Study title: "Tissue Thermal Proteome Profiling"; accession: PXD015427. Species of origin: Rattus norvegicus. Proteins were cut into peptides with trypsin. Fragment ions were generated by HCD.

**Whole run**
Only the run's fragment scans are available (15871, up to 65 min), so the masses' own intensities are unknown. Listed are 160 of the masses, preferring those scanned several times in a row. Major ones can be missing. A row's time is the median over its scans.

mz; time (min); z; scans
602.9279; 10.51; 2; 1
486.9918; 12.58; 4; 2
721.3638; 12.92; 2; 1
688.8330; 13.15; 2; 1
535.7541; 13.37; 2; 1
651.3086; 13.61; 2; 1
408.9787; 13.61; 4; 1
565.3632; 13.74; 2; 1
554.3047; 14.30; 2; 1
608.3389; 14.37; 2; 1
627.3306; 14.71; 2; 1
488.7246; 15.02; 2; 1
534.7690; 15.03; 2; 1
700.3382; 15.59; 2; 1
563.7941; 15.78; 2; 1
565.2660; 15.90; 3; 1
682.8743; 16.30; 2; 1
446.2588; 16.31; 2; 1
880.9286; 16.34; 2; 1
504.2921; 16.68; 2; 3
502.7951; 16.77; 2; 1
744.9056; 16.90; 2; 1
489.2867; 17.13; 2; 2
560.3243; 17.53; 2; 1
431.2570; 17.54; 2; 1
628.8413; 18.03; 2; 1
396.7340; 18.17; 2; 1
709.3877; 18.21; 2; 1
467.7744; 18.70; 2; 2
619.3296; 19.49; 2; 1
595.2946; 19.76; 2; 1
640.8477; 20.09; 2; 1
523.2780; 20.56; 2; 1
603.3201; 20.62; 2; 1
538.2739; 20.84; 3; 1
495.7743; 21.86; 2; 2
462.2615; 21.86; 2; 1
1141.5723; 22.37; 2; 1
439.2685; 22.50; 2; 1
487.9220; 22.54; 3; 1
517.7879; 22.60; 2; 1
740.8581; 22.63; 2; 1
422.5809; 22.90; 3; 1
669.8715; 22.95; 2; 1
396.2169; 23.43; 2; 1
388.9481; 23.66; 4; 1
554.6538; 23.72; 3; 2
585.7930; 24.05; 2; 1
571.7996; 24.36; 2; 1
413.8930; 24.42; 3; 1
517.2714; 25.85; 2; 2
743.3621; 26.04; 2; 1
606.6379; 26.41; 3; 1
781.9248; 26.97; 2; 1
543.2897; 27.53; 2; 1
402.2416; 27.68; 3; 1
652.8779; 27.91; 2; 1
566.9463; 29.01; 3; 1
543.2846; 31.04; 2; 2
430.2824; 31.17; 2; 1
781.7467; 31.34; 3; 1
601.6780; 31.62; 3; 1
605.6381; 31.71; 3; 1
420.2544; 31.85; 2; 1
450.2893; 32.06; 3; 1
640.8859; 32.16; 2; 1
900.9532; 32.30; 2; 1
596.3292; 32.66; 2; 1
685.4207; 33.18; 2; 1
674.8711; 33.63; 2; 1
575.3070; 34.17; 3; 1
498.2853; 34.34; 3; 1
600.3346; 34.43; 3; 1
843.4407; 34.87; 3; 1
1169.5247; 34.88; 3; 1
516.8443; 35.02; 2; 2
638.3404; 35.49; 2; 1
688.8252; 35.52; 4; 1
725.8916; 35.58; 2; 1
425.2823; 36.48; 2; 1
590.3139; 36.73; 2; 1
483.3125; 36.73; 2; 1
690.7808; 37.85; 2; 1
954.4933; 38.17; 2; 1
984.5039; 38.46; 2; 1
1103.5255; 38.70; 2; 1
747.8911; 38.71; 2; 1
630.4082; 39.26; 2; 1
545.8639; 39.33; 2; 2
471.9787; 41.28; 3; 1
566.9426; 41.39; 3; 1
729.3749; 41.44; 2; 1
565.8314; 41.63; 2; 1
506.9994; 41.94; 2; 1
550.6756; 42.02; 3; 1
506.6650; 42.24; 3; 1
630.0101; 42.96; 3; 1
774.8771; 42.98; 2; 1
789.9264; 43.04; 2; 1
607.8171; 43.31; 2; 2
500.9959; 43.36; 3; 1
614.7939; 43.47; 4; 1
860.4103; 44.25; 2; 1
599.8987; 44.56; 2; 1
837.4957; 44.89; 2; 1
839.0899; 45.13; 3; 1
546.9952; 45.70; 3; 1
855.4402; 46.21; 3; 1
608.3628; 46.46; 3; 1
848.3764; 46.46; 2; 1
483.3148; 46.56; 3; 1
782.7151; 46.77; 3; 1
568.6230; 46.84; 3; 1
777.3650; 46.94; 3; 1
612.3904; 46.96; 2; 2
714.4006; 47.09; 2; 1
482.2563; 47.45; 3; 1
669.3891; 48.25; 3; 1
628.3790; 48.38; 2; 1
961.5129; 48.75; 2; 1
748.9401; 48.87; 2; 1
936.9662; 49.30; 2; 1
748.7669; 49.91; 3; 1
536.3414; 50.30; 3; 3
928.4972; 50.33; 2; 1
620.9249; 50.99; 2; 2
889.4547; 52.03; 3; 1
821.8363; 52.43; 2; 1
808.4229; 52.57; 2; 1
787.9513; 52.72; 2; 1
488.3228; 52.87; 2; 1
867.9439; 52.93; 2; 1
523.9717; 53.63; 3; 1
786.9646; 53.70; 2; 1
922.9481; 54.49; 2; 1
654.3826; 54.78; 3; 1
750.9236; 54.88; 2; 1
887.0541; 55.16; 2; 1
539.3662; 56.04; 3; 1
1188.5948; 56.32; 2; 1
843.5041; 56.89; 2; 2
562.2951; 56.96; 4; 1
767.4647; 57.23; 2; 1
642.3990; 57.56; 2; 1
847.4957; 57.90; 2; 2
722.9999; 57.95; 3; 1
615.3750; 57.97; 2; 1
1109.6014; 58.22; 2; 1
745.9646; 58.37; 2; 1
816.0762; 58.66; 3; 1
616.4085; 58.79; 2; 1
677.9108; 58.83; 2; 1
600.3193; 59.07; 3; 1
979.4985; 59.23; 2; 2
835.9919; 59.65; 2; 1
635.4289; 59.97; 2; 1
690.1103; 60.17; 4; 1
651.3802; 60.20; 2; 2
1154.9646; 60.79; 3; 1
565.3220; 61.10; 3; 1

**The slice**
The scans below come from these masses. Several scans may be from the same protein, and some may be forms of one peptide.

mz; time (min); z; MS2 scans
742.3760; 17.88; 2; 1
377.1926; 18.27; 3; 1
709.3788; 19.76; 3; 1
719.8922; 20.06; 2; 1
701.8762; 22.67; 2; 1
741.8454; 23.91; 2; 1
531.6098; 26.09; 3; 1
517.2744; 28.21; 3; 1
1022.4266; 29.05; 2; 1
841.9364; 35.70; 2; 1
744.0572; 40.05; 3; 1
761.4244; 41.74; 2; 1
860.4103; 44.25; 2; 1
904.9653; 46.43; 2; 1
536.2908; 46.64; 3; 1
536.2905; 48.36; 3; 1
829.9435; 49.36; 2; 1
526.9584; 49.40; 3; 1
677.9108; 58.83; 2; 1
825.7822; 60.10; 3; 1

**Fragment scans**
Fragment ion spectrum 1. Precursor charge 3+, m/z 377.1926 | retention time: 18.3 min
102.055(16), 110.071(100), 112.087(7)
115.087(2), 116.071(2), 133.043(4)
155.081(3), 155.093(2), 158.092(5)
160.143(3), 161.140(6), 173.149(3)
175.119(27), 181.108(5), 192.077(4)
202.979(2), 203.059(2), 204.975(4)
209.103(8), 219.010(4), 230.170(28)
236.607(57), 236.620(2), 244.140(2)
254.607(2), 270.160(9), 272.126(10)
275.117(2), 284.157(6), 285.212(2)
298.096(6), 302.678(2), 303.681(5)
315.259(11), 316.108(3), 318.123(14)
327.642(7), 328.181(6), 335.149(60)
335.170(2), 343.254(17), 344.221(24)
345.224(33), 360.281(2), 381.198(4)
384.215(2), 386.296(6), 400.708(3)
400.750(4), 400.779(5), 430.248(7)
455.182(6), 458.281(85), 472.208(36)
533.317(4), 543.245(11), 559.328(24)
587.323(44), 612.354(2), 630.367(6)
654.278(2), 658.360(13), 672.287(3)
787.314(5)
Interpretation: (tmt)-LDEAHC(cam)R 99%
From: Myosin IG (Myo1g, A0A0G2K6E3)
Assigned peaks:
* 175.119 = y1
* 335.149 = y2
* 472.208 = y3
* 236.607 = y3 2+
* 543.245 = y4
* 272.126 = y4 2+
* 672.287 = y5
* 787.314 = y6
* 343.254 = b1
* 458.281 = b2
* 587.323 = b3
* 658.360 = b4
* 158.092 = y1-NH3
* 318.123 = y2-NH3
* 455.182 = y3-NH3
* 654.278 = y5-H2O
* 327.642 = y5-H2O 2+
* 315.259 = a1
* 559.328 = a3
* 630.367 = a4
* 181.108 = int(AH-CO)
* 209.103 = int(AH)
* 298.096 = int(HC(cam))
* 102.055 = Imm-E
* 110.071 = Imm-H
* 112.087 = Imm-R-NH3
* 133.043 = Imm-C(cam)
* 230.170 = tag ion

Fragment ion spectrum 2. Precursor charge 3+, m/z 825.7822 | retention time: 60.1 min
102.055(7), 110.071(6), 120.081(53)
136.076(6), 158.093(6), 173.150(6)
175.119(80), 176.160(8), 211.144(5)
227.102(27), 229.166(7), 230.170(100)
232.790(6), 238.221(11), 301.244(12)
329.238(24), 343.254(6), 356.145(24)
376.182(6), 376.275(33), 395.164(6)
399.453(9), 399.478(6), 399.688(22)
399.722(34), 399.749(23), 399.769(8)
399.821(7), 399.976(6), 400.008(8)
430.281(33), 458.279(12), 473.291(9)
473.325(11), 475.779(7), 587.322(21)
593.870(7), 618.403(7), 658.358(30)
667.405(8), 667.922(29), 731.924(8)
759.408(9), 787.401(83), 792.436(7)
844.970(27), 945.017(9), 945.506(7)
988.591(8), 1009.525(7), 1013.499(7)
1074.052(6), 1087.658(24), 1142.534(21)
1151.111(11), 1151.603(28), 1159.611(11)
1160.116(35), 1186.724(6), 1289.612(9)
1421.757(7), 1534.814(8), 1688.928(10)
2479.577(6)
Interpretation: (tmt)-VEEAEPEEFVVEK(tmt)VLDR 99%
From: Chromobox 3 (Cbx3, Q5RJK5)
Assigned peaks:
* 175.119 = y1
* 430.281 = y5 2+
* 988.591 = y6
* 1087.658 = y7
* 1186.724 = y8
* 593.870 = y8 2+
* 667.405 = y9 2+
* 731.924 = y10 2+
* 1688.928 = y12
* 844.970 = y12 2+
* 945.017 = y14 2+
* 1009.525 = y15 2+
* 1074.052 = y16 2+
* 329.238 = b1
* 458.279 = b2
* 587.322 = b3
* 658.358 = b4
* 787.401 = b5
* 1013.499 = b7
* 1142.534 = b8
* 1289.612 = b9
* 1151.111 = b16 2+
* 158.093 = y1-NH3
* 301.244 = a1
* 759.408 = a5
* 227.102 = int(EP)
* 356.145 = int(EPE)
* 376.182 = int(EFV)
* 102.055 = Imm-E
* 120.081 = Imm-F
* 230.170 = tag ion
* 1151.603 = b16 2+ iso1

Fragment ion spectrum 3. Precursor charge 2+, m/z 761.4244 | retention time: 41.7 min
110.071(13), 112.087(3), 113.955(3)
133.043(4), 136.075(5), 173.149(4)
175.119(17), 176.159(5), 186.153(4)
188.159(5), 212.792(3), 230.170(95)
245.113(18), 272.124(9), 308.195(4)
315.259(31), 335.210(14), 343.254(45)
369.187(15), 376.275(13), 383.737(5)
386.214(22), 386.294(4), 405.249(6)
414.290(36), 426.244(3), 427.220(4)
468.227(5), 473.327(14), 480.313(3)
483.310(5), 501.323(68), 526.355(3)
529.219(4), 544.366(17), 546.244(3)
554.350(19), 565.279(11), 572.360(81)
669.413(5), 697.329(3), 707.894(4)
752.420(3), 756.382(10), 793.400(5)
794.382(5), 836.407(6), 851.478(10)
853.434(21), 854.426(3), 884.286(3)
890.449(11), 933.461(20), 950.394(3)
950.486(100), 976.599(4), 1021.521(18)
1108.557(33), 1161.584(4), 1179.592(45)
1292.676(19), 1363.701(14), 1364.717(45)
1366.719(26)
Interpretation: (tmt)-LASAPPPLC(cam)PGGR 99%
From: 5'-3' exonuclease PLD3 (Pld3, Q5FVH2)
Assigned peaks:
* 175.119 = y1
* 386.214 = y4
* 546.244 = y5
* 756.382 = y7
* 853.434 = y8
* 427.220 = y8 2+
* 950.486 = y9
* 1021.521 = y10
* 1108.557 = y11
* 1179.592 = y12
* 343.254 = b1
* 414.290 = b2
* 501.323 = b3
* 572.360 = b4
* 669.413 = b5
* 976.599 = b8
* 369.187 = y4-NH3
* 529.219 = y5-NH3
* 836.407 = y8-NH3
* 933.461 = y9-NH3
* 1161.584 = y12-H2O
* 483.310 = b3-H2O
* 554.350 = b4-H2O
* 315.259 = a1
* 386.294 = a2
* 473.327 = a3
* 544.366 = a4
* 752.420 = precursor-H2O 2+
* 308.195 = int(PPL)
* 405.249 = int(PPPL)
* 468.227 = int(PPLC(cam))
* 565.279 = int(PPPLC(cam))
* 112.087 = Imm-R-NH3
* 133.043 = Imm-C(cam)
* 230.170 = tag ion

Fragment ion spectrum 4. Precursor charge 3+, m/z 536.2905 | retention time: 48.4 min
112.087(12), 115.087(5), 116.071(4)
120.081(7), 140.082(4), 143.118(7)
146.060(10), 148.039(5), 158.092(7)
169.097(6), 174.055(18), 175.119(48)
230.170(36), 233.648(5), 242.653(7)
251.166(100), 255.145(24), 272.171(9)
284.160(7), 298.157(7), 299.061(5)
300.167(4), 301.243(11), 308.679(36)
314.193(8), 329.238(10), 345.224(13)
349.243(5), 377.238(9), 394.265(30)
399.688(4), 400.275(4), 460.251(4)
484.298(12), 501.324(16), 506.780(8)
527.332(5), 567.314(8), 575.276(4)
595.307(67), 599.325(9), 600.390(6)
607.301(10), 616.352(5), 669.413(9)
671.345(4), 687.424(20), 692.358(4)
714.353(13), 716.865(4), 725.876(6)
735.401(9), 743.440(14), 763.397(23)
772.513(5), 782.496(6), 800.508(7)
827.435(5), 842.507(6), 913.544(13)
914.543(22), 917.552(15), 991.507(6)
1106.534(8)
Interpretation: (tmt)-FW(diox)PAIDDGLRR 90%
From: 5'-3' exonuclease PLD3 (Pld3, Q5FVH2)
Assigned peaks:
* 175.119 = y1
* 501.324 = y4
* 251.166 = y4 2+
* 616.352 = y5
* 308.679 = y5 2+
* 506.780 = y9 2+
* 377.238 = b1
* 595.307 = b2
* 692.358 = b3
* 763.397 = b4
* 991.507 = b6
* 1106.534 = b7
* 158.092 = y1-NH3
* 314.193 = y2-NH3
* 484.298 = y4-NH3
* 242.653 = y4-NH3 2+
* 599.325 = y5-NH3
* 300.167 = y5-NH3 2+
* 714.353 = y6-NH3
* 827.435 = y7-NH3
* 607.301 = y10-NH3 2+
* 349.243 = a1
* 567.314 = a2
* 735.401 = a4
* 169.097 = int(PA)
* 112.087 = Imm-R-NH3
* 120.081 = Imm-F
* 230.170 = tag ion

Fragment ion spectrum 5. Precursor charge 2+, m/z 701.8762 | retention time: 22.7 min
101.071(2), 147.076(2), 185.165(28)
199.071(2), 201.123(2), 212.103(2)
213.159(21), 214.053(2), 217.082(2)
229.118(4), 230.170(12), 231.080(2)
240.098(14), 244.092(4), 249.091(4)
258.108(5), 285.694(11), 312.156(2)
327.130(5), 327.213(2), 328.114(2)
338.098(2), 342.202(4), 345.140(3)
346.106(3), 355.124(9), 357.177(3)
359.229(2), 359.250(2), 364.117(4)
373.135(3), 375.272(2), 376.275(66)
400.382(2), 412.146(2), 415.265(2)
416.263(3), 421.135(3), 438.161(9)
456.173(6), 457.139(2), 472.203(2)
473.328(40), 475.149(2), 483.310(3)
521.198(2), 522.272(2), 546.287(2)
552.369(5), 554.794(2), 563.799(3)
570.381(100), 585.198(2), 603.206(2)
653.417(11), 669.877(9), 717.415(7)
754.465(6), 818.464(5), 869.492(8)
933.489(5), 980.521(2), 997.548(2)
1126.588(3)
Interpretation: IVEQDTM(ox)PPK(tmt) 99%
From: RNA helicase (Ddx3y, A0A8I6A7A4)
Assigned peaks:
* 376.275 = y1
* 473.328 = y2
* 570.381 = y3
* 717.415 = y4
* 818.464 = y5
* 933.489 = y6
* 213.159 = b2
* 342.202 = b3
* 359.250 = y1-NH3
* 552.369 = y3-H2O
* 653.417 = y4-CH4SO
* 754.465 = y5-CH4SO
* 869.492 = y6-CH4SO
* 997.548 = y7-CH4SO
* 522.272 = y7-H2O 2+
* 1126.588 = y8-CH4SO
* 185.165 = a2
* 669.877 = precursor-CH4SO 2+
* 199.071 = int(DT-H2O)
* 201.123 = int(VE-CO)
* 217.082 = int(DT)
* 229.118 = int(VE)
* 231.080 = int(TM(ox)-H2O)
* 240.098 = int(EQ-H2O)
* 244.092 = int(QD)
* 249.091 = int(TM(ox))
* 258.108 = int(EQ)
* 327.130 = int(QDT-H2O)
* 345.140 = int(QDT)
* 346.106 = int(DTM(ox)-H2O)
* 355.124 = int(EQD-H2O)
* 357.177 = int(VEQ)
* 364.117 = int(DTM(ox))
* 373.135 = int(EQD)
* 472.203 = int(VEQD)
* 101.071 = Imm-Q
* 230.170 = tag ion

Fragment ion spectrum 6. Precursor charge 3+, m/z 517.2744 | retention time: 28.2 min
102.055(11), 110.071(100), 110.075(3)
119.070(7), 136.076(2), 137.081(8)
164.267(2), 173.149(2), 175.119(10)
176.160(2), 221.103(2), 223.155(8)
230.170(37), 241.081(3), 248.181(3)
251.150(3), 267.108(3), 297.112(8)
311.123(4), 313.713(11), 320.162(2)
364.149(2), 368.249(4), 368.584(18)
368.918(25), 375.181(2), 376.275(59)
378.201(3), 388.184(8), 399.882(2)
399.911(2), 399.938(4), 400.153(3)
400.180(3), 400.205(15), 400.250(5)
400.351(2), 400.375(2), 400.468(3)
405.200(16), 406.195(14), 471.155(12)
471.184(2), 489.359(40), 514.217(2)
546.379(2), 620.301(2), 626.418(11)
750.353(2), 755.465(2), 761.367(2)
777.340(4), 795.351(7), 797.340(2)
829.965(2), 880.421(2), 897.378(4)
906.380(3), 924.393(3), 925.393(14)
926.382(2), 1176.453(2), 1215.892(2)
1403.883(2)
Interpretation: no confident match

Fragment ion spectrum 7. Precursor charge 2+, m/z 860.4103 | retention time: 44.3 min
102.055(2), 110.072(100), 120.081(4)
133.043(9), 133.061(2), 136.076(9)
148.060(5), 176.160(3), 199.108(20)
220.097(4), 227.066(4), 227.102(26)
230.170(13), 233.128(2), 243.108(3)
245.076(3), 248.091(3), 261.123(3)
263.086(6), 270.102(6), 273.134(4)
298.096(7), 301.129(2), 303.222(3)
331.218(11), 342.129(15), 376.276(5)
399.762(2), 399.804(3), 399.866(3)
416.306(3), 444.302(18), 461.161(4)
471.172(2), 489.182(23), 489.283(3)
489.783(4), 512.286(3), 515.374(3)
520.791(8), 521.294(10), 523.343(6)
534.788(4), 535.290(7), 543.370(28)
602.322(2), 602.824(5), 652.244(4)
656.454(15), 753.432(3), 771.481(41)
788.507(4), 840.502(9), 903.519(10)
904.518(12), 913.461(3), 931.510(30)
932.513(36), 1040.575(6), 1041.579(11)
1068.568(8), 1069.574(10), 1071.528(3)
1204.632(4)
Interpretation: (tmt)-TLVLDC(cam)HYPEDE 99%
From: Complement component 1 Q subcomponent-binding protein, mitochondrial (C1qbp, O35796)
Assigned peaks:
* 148.060 = y1
* 263.086 = y2
* 489.182 = y4
* 652.244 = y5
* 331.218 = b1
* 444.302 = b2
* 543.370 = b3
* 656.454 = b4
* 771.481 = b5
* 931.510 = b6
* 1068.568 = b7
* 534.788 = b7 2+
* 245.076 = y2-H2O
* 471.172 = y4-H2O
* 303.222 = a1
* 416.306 = a2
* 515.374 = a3
* 903.519 = a6
* 1040.575 = a7
* 199.108 = int(PE-CO)
* 227.102 = int(PE)
* 233.128 = int(YP-CO)
* 261.123 = int(YP)
* 270.102 = int(C(cam)H-CO)
* 273.134 = int(HY-CO)
* 298.096 = int(C(cam)H)
* 301.129 = int(HY)
* 342.129 = int(PED)
* 461.161 = int(C(cam)HY)
* 102.055 = Imm-E
* 110.072 = Imm-H
* 133.043 = Imm-C(cam)
* 136.076 = Imm-Y
* 230.170 = tag ion
* 1069.574 = b7 iso1

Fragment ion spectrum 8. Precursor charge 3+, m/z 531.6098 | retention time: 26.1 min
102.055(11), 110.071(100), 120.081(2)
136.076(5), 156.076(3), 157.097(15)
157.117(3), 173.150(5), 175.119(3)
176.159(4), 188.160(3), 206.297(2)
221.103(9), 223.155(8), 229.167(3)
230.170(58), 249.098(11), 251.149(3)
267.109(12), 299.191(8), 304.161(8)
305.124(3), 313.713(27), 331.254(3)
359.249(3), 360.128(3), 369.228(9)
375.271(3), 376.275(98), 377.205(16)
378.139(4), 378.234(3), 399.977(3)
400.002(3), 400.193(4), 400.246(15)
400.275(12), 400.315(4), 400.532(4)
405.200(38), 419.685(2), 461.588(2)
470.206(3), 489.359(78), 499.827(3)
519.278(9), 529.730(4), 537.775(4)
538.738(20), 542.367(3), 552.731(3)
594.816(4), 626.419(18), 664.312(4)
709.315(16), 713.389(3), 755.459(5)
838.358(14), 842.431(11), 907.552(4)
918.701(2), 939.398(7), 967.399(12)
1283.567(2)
Interpretation: not identified

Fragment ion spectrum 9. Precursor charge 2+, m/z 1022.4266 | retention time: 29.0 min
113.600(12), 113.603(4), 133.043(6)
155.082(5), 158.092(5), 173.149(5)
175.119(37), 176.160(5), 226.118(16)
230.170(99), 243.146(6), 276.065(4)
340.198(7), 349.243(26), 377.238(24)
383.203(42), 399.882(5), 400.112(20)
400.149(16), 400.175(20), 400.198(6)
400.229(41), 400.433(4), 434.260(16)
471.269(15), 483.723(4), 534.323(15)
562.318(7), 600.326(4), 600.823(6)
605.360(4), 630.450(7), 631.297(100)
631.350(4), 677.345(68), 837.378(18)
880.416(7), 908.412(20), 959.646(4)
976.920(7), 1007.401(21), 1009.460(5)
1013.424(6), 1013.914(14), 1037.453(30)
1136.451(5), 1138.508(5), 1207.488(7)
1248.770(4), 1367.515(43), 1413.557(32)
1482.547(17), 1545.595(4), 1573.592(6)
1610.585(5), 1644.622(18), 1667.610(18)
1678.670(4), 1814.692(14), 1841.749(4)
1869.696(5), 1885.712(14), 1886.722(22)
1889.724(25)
Interpretation: (tmt)-FGQDC(cam)AETC(cam)DC(cam)APGAR 99%
From: Platelet endothelial aggregation receptor 1 (Pear1, B5DEG9)
Assigned peaks:
* 175.119 = y1
* 400.229 = y4
* 471.269 = y5
* 631.297 = y6
* 1007.401 = y9
* 1136.451 = y10
* 1207.488 = y11
* 1367.515 = y12
* 1482.547 = y13
* 1610.585 = y14
* 1667.610 = y15
* 377.238 = b1
* 434.260 = b2
* 562.318 = b3
* 677.345 = b4
* 837.378 = b5
* 908.412 = b6
* 1037.453 = b7
* 1138.508 = b8
* 1413.557 = b10
* 1573.592 = b11
* 1644.622 = b12
* 158.092 = y1-NH3
* 383.203 = y4-NH3
* 349.243 = a1
* 534.323 = a3
* 880.416 = a6
* 1009.460 = a7
* 1545.595 = a11
* 1013.424 = precursor-H2O 2+
* 1013.914 = precursor-NH3 2+
* 155.082 = int(PG)
* 226.118 = int(APG)
* 276.065 = int(DC(cam))
* 133.043 = Imm-C(cam)
* 230.170 = tag ion

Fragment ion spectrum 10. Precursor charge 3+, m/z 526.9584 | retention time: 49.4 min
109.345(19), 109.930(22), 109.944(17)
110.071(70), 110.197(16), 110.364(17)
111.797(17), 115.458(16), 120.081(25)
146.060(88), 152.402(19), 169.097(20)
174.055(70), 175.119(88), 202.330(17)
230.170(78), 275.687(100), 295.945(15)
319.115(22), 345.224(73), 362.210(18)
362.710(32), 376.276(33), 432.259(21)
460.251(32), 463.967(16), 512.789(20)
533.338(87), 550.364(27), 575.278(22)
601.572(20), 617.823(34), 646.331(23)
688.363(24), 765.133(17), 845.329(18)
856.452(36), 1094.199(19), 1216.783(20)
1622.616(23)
Interpretation: (tmt)-RFW(kyn)PAIDDGLR 90%
From: 5'-3' exonuclease PLD3 (Pld3, Q5FVH2)
Assigned peaks:
* 175.119 = y1
* 345.224 = y3
* 460.251 = y4
* 575.278 = y5
* 688.363 = y6
* 856.452 = y8
* 533.338 = b2
* 362.210 = b3 2+
* 617.823 = b8 2+
* 646.331 = b9 2+
* 120.081 = Imm-F
* 230.170 = tag ion

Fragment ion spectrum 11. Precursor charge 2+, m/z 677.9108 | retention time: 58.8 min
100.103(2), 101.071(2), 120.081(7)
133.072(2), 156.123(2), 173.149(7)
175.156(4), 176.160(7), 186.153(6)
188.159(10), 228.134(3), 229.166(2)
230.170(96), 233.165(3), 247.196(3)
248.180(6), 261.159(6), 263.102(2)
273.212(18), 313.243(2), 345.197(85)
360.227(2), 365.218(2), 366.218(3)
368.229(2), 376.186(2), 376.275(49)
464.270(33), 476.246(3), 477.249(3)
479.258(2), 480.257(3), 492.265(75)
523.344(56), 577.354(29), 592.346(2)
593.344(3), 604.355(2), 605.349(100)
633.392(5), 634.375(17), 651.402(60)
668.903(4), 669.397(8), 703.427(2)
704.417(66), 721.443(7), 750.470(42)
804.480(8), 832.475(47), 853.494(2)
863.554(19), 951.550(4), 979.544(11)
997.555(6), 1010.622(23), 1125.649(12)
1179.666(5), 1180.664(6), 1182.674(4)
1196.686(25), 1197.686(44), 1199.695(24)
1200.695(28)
Interpretation: (tmt)-DFLVQFK(tmt) 85%
Assigned peaks:
* 376.275 = y1
* 523.344 = y2
* 651.402 = y3
* 750.470 = y4
* 863.554 = y5
* 1010.622 = y6
* 345.197 = b1
* 492.265 = b2
* 605.349 = b3
* 704.417 = b4
* 832.475 = b5
* 979.544 = b6
* 633.392 = y3-H2O
* 634.375 = y3-NH3
* 464.270 = a2
* 577.354 = a3
* 804.480 = a5
* 951.550 = a6
* 668.903 = precursor-H2O 2+
* 669.397 = precursor-NH3 2+
* 228.134 = int(VQ)
* 233.165 = int(FL-CO)
* 261.159 = int(FL)
* 360.227 = int(FLV)
* 101.071 = Imm-Q
* 120.081 = Imm-F
* 230.170 = tag ion

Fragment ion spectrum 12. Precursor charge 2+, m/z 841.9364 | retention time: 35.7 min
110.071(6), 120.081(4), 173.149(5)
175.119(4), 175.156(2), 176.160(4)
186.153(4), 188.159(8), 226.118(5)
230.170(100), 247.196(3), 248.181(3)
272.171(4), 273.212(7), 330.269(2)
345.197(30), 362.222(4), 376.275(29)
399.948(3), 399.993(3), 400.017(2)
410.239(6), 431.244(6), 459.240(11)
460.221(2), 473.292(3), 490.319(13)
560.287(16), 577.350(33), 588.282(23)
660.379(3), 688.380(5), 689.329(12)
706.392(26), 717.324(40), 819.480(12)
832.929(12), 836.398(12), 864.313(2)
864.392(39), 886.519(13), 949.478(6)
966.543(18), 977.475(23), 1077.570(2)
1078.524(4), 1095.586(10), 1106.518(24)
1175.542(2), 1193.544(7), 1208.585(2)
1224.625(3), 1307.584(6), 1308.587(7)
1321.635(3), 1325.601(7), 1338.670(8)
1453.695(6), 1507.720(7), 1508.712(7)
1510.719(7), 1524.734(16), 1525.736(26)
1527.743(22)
Interpretation: (tmt)-DNEEFIESNK(tmt) 99%
From: Ceruloplasmin (Cp, P13635)
Assigned peaks:
* 376.275 = y1
* 490.319 = y2
* 577.350 = y3
* 706.392 = y4
* 819.480 = y5
* 410.239 = y5 2+
* 966.543 = y6
* 1095.586 = y7
* 1224.625 = y8
* 1338.670 = y9
* 345.197 = b1
* 459.240 = b2
* 588.282 = b3
* 717.324 = b4
* 864.392 = b5
* 977.475 = b6
* 1106.518 = b7
* 1193.544 = b8
* 1307.584 = b9
* 473.292 = y2-NH3
* 688.380 = y4-H2O
* 1077.570 = y7-H2O
* 1321.635 = y9-NH3
* 1175.542 = b8-H2O
* 431.244 = a2
* 560.287 = a3
* 689.329 = a4
* 836.398 = a5
* 949.478 = a6
* 1078.524 = a7
* 832.929 = precursor-H2O 2+
* 120.081 = Imm-F
* 230.170 = tag ion
* 1308.587 = b9 iso1

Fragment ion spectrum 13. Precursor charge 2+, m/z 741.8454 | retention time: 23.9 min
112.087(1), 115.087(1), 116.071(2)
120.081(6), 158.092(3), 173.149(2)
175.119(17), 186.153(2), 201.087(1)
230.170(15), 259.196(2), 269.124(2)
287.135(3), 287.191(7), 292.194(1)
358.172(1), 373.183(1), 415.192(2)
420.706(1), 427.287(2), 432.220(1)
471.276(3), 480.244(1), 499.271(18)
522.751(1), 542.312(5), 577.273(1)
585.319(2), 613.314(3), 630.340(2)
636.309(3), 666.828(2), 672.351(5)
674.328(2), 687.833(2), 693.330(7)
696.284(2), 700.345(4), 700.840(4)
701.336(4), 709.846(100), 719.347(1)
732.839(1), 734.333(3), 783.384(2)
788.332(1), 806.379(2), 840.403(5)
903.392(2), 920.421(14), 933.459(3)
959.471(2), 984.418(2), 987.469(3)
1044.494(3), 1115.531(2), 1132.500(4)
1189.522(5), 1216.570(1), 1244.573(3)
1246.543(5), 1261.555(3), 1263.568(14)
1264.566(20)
Interpretation: (tmt)-GPDNSM(ox)GFGAER 99%
From: Cold shock domain-containing protein E1 (Csde1, P18395)
Assigned peaks:
* 175.119 = y1
* 432.220 = y4
* 636.309 = y6
* 984.418 = y9
* 287.191 = b1
* 499.271 = b3
* 613.314 = b4
* 700.345 = b5
* 158.092 = y1-NH3
* 287.135 = y2-NH3
* 358.172 = y3-NH3
* 415.192 = y4-NH3
* 719.347 = y7-CH4SO
* 806.379 = y8-CH4SO
* 920.421 = y9-CH4SO
* 1132.500 = y11-CH4SO
* 783.384 = b6-CH4SO
* 840.403 = b7-CH4SO
* 987.469 = b8-CH4SO
* 1044.494 = b9-CH4SO
* 1115.531 = b10-CH4SO
* 1244.573 = b11-CH4SO
* 259.196 = a1
* 471.276 = a3
* 585.319 = a4
* 672.351 = a5
* 709.846 = precursor-CH4SO 2+
* 732.839 = precursor-H2O 2+
* 112.087 = Imm-R-NH3
* 120.081 = Imm-F
* 230.170 = tag ion

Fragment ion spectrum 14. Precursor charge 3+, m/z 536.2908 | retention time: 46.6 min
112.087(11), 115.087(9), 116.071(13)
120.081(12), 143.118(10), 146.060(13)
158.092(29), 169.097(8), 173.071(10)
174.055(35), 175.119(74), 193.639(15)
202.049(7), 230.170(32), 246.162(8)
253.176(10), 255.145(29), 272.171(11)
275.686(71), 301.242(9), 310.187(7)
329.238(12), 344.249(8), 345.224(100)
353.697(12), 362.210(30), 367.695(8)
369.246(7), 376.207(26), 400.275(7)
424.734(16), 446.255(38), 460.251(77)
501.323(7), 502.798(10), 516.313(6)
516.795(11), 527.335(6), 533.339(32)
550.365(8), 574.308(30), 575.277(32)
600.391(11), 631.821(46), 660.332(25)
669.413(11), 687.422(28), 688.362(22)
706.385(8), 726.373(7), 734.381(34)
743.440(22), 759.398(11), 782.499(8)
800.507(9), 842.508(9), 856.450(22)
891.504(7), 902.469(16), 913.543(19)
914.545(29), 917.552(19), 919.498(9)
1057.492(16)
Relative to scan 10, this peptide measures about 28.00 Da heavier. Recurring here: that scan's b2, y1, y3, y4, y5, y6 and y8. Moved by the same mass, divided by the ion's charge: that scan's b3 2+ to 376.207, b8 2+ to 631.821, b9 2+ to 660.332.
Interpretation: (tmt)-RFW(diox)PAIDDGLR 90%
From: 5'-3' exonuclease PLD3 (Pld3, Q5FVH2)
Assigned peaks:
* 175.119 = y1
* 345.224 = y3
* 460.251 = y4
* 575.277 = y5
* 688.362 = y6
* 759.398 = y7
* 856.450 = y8
* 193.639 = b1 2+
* 533.339 = b2
* 376.207 = b3 2+
* 424.734 = b4 2+
* 919.498 = b5
* 516.795 = b6 2+
* 574.308 = b7 2+
* 631.821 = b8 2+
* 660.332 = b9 2+
* 158.092 = y1-NH3
* 1057.492 = y9-NH3
* 516.313 = b2-NH3
* 734.381 = b3-NH3
* 367.695 = b3-NH3 2+
* 902.469 = b5-NH3
* 891.504 = a5
* 169.097 = int(PA)
* 112.087 = Imm-R-NH3
* 120.081 = Imm-F
* 230.170 = tag ion

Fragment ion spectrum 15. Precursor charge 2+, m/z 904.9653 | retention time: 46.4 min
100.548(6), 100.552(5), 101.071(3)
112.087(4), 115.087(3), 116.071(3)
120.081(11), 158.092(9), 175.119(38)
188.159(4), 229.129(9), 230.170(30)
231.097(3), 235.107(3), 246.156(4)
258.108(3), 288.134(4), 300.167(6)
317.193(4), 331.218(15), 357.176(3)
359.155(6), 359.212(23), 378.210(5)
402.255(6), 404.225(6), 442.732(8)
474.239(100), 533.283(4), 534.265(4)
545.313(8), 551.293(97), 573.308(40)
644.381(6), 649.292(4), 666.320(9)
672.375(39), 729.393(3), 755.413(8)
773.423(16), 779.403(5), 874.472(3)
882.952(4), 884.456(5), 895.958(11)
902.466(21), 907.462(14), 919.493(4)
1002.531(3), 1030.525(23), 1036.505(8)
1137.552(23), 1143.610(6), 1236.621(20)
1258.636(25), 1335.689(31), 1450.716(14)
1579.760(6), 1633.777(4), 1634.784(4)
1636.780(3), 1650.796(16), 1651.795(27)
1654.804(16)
Interpretation: (tmt)-EDVVTEQIDFSAAR 99%
From: Paralemmin A kinase anchor protein (Pakap, A0A8I5Y1X4)
Assigned peaks:
* 175.119 = y1
* 246.156 = y2
* 317.193 = y3
* 404.225 = y4
* 551.293 = y5
* 666.320 = y6
* 779.403 = y7
* 907.462 = y8
* 1036.505 = y9
* 1137.552 = y10
* 1236.621 = y11
* 1335.689 = y12
* 1450.716 = y13
* 359.212 = b1
* 474.239 = b2
* 573.308 = b3
* 672.375 = b4
* 773.423 = b5
* 902.466 = b6
* 1030.525 = b7
* 1143.610 = b8
* 1258.636 = b9
* 158.092 = y1-NH3
* 229.129 = y2-NH3
* 300.167 = y3-NH3
* 533.283 = y5-H2O
* 534.265 = y5-NH3
* 649.292 = y6-NH3
* 755.413 = b5-H2O
* 884.456 = b6-H2O
* 331.218 = a1
* 545.313 = a3
* 644.381 = a4
* 874.472 = a6
* 1002.531 = a7
* 895.958 = precursor-H2O 2+
* 231.097 = int(TE)
* 235.107 = int(FS)
* 258.108 = int(EQ)
* 357.176 = int(QID)
* 359.155 = int(TEQ)
* 101.071 = Imm-Q
* 112.087 = Imm-R-NH3
* 120.081 = Imm-F
* 230.170 = tag ion

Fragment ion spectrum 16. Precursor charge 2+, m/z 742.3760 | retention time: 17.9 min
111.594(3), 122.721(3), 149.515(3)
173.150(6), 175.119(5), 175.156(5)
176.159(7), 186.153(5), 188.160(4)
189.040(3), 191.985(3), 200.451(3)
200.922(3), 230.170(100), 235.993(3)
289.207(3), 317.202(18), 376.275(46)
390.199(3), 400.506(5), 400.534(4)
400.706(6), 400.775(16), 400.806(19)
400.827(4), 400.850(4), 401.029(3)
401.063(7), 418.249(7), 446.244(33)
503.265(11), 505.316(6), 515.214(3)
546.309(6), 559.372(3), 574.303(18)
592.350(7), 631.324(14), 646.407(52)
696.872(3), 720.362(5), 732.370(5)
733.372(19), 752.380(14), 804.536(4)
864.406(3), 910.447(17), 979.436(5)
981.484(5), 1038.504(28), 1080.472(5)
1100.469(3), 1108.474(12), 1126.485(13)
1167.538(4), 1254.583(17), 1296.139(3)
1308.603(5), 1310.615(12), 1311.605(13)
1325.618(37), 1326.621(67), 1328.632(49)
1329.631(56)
Interpretation: (tmt)-SEGAGTC(cam)SEK(tmt) 99%
From: Zinc finger protein 609 (Zfp609, D4ACN4)
Assigned peaks:
* 376.275 = y1
* 505.316 = y2
* 592.350 = y3
* 752.380 = y4
* 910.447 = y6
* 981.484 = y7
* 1038.504 = y8
* 1167.538 = y9
* 317.202 = b1
* 446.244 = b2
* 503.265 = b3
* 574.303 = b4
* 631.324 = b5
* 732.370 = b6
* 979.436 = b8
* 1108.474 = b9
* 289.207 = a1
* 418.249 = a2
* 546.309 = a4
* 733.372 = precursor-H2O 2+
* 230.170 = tag ion

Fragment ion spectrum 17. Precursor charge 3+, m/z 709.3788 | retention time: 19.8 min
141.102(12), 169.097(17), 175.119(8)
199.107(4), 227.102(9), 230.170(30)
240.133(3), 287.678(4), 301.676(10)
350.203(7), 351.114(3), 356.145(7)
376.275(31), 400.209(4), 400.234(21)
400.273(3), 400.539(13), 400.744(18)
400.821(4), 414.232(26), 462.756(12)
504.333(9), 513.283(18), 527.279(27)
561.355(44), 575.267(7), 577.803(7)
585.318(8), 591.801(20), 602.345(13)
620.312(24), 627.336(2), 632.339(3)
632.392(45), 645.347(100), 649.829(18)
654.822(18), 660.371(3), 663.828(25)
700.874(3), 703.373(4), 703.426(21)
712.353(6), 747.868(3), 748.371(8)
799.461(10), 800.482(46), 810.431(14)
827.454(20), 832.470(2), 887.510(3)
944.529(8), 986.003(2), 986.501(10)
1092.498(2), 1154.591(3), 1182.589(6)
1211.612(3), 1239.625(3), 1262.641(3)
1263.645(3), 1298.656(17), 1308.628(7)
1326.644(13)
Interpretation: (tmt)-RSEPQPEEGSPAAGQK(tmt) 99%
From: DNA (cytosine-5)-methyltransferase 3A (Dnmt3a, Q1LZ53)
Assigned peaks:
* 376.275 = y1
* 504.333 = y2
* 561.355 = y3
* 632.392 = y4
* 703.426 = y5
* 800.482 = y6
* 400.744 = y6 2+
* 887.510 = y7
* 944.529 = y8
* 602.345 = b3
* 301.676 = b3 2+
* 350.203 = b4 2+
* 827.454 = b5
* 414.232 = b5 2+
* 462.756 = b6 2+
* 527.279 = b7 2+
* 1182.589 = b8
* 591.801 = b8 2+
* 1239.625 = b9
* 620.312 = b9 2+
* 1326.644 = b10
* 663.828 = b10 2+
* 712.353 = b11 2+
* 747.868 = b12 2+
* 585.318 = b3-NH3
* 810.431 = b5-NH3
* 1308.628 = b10-H2O
* 654.822 = b10-H2O 2+
* 799.461 = a5
* 1154.591 = a8
* 1211.612 = a9
* 1298.656 = a10
* 703.373 = precursor-H2O 3+
* 141.102 = int(PA-CO)
* 169.097 = int(PA)
* 199.107 = int(EP-CO)
* 227.102 = int(EP)
* 240.133 = int(PAA)
* 356.145 = int(PEE)
* 230.170 = tag ion

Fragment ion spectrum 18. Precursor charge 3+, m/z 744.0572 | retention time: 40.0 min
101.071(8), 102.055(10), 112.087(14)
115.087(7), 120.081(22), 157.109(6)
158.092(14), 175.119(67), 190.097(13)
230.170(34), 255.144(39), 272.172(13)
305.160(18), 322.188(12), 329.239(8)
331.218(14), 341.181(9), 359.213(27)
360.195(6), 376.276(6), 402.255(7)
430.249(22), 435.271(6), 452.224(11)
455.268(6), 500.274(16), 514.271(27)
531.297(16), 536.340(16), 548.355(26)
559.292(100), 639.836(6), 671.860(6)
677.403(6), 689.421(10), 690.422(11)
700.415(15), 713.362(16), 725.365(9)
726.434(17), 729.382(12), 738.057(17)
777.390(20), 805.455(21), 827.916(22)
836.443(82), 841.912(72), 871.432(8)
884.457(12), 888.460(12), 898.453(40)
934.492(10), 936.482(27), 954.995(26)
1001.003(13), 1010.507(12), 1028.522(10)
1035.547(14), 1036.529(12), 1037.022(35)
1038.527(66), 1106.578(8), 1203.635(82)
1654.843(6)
Interpretation: (tmt)-EAEPSQRPATEQELLFR 99%
From: Histone deacetylase 4 (Hdac4, Q99P99)
Assigned peaks:
* 175.119 = y1
* 322.188 = y2
* 435.271 = y3
* 548.355 = y4
* 677.403 = y5
* 805.455 = y6
* 934.492 = y7
* 1035.547 = y8
* 1106.578 = y9
* 1203.635 = y10
* 836.443 = y14 2+
* 936.482 = y16 2+
* 359.213 = b1
* 430.249 = b2
* 559.292 = b3
* 871.432 = b6
* 514.271 = b7 2+
* 713.362 = b11 2+
* 777.390 = b12 2+
* 841.912 = b13 2+
* 898.453 = b14 2+
* 954.995 = b15 2+
* 1028.522 = b16 2+
* 157.109 = y1-H2O
* 158.092 = y1-NH3
* 305.160 = y2-NH3
* 671.860 = y11-NH3 2+
* 1654.843 = y14-NH3
* 725.365 = b5-H2O
* 1010.507 = b7-NH3
* 639.836 = b10-H2O 2+
* 331.218 = a1
* 402.255 = a2
* 531.297 = a3
* 738.057 = precursor-H2O 3+
* 101.071 = Imm-Q
* 102.055 = Imm-E
* 112.087 = Imm-R-NH3
* 120.081 = Imm-F
* 230.170 = tag ion

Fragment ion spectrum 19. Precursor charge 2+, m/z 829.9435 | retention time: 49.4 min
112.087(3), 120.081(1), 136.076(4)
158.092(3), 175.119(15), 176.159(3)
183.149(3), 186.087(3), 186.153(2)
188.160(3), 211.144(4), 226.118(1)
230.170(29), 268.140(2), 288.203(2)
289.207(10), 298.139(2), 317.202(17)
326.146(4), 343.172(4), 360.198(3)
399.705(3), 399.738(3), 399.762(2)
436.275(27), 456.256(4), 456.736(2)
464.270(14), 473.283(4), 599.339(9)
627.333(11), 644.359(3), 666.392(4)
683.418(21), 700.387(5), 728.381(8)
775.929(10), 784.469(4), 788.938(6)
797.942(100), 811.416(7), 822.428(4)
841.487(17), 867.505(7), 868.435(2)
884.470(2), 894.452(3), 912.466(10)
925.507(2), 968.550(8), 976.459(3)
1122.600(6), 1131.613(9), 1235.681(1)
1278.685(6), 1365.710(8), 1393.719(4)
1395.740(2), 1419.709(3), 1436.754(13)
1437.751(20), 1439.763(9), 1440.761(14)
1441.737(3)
Interpretation: (tmt)-SFYTM(ox)TPLLGQR 99%
From: Epoxide hydrolase 1 (Ephx1, P07687)
Assigned peaks:
* 175.119 = y1
* 360.198 = y3
* 473.283 = y4
* 683.418 = y6
* 784.469 = y7
* 317.202 = b1
* 464.270 = b2
* 627.333 = b3
* 728.381 = b4
* 976.459 = b6
* 158.092 = y1-NH3
* 343.172 = y3-NH3
* 456.256 = y4-NH3
* 666.392 = y6-NH3
* 867.505 = y8-CH4SO
* 968.550 = y9-CH4SO
* 1131.613 = y10-CH4SO
* 1278.685 = y11-CH4SO
* 811.416 = b5-CH4SO
* 912.466 = b6-CH4SO
* 1122.600 = b8-CH4SO
* 1235.681 = b9-CH4SO
* 289.207 = a1
* 436.275 = a2
* 599.339 = a3
* 700.387 = a4
* 797.942 = precursor-CH4SO 2+
* 112.087 = Imm-R-NH3
* 120.081 = Imm-F
* 136.076 = Imm-Y
* 230.170 = tag ion

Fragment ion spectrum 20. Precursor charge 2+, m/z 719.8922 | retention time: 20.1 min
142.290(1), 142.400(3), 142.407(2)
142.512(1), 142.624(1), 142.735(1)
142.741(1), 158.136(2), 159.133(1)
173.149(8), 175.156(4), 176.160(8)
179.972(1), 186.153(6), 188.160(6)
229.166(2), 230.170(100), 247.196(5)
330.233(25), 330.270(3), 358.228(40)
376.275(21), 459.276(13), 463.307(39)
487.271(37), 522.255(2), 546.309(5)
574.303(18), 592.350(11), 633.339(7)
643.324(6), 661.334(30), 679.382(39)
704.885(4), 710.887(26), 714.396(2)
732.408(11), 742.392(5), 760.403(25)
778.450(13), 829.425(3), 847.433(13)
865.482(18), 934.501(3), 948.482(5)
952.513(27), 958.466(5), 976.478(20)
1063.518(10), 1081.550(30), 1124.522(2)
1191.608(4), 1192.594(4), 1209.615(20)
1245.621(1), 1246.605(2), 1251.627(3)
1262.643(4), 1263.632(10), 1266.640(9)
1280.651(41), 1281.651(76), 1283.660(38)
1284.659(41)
Interpretation: (tmt)-QESSVSESK(tmt) 99%
From: peptidylprolyl isomerase (Nktr, A0A8I6A540)
Assigned peaks:
* 376.275 = y1
* 463.307 = y2
* 592.350 = y3
* 679.382 = y4
* 778.450 = y5
* 865.482 = y6
* 952.513 = y7
* 1081.550 = y8
* 358.228 = b1
* 487.271 = b2
* 574.303 = b3
* 661.334 = b4
* 760.403 = b5
* 847.433 = b6
* 976.478 = b7
* 1063.518 = b8
* 934.501 = y7-H2O
* 643.324 = b4-H2O
* 742.392 = b5-H2O
* 829.425 = b6-H2O
* 958.466 = b7-H2O
* 330.233 = a1
* 459.276 = a2
* 546.309 = a3
* 633.339 = a4
* 732.408 = a5
* 948.482 = a7
* 710.887 = precursor-H2O 2+
* 230.170 = tag ion

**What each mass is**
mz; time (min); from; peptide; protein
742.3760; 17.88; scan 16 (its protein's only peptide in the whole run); (tmt)-SEGAGTC(cam)SEK(tmt); Zfp609 (rests on one peptide)
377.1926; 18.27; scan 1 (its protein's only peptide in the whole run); (tmt)-LDEAHC(cam)R; Myo1g (rests on one peptide)
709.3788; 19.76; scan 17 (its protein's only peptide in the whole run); (tmt)-RSEPQPEEGSPAAGQK(tmt); Dnmt3a (rests on one peptide)
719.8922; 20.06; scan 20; (tmt)-QESSVSESK(tmt); Nktr
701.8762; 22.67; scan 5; IVEQDTM(ox)PPK(tmt); Ddx3y
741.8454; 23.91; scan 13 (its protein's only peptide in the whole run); (tmt)-GPDNSM(ox)GFGAER; Csde1 (rests on one peptide)
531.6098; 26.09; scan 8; unassigned; -
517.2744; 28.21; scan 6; unassigned; -
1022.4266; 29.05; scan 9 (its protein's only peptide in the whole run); (tmt)-FGQDC(cam)AETC(cam)DC(cam)APGAR; Pear1 (rests on one peptide)
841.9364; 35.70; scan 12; (tmt)-DNEEFIESNK(tmt); Cp
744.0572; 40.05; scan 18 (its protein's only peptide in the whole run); (tmt)-EAEPSQRPATEQELLFR; Hdac4 (rests on one peptide)
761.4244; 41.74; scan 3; (tmt)-LASAPPPLC(cam)PGGR; Pld3
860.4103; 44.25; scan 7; (tmt)-TLVLDC(cam)HYPEDE; C1qbp
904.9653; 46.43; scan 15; (tmt)-EDVVTEQIDFSAAR; Pakap
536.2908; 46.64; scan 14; (tmt)-RFW(diox)PAIDDGLR; Pld3
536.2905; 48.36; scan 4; (tmt)-FW(diox)PAIDDGLRR; Pld3
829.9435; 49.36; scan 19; (tmt)-SFYTM(ox)TPLLGQR; Ephx1
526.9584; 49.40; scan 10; (tmt)-RFW(kyn)PAIDDGLR; Pld3
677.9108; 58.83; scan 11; (tmt)-DFLVQFK(tmt); -
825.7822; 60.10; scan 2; (tmt)-VEEAEPEEFVVEK(tmt)VLDR; Cbx3

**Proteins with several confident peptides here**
- Scans 3, 4, 10 and 14: 3 peptides of 5'-3' exonuclease PLD3 (Pld3, Q5FVH2). These scans cover residues 290-302 and 338-349 of its 488 residues.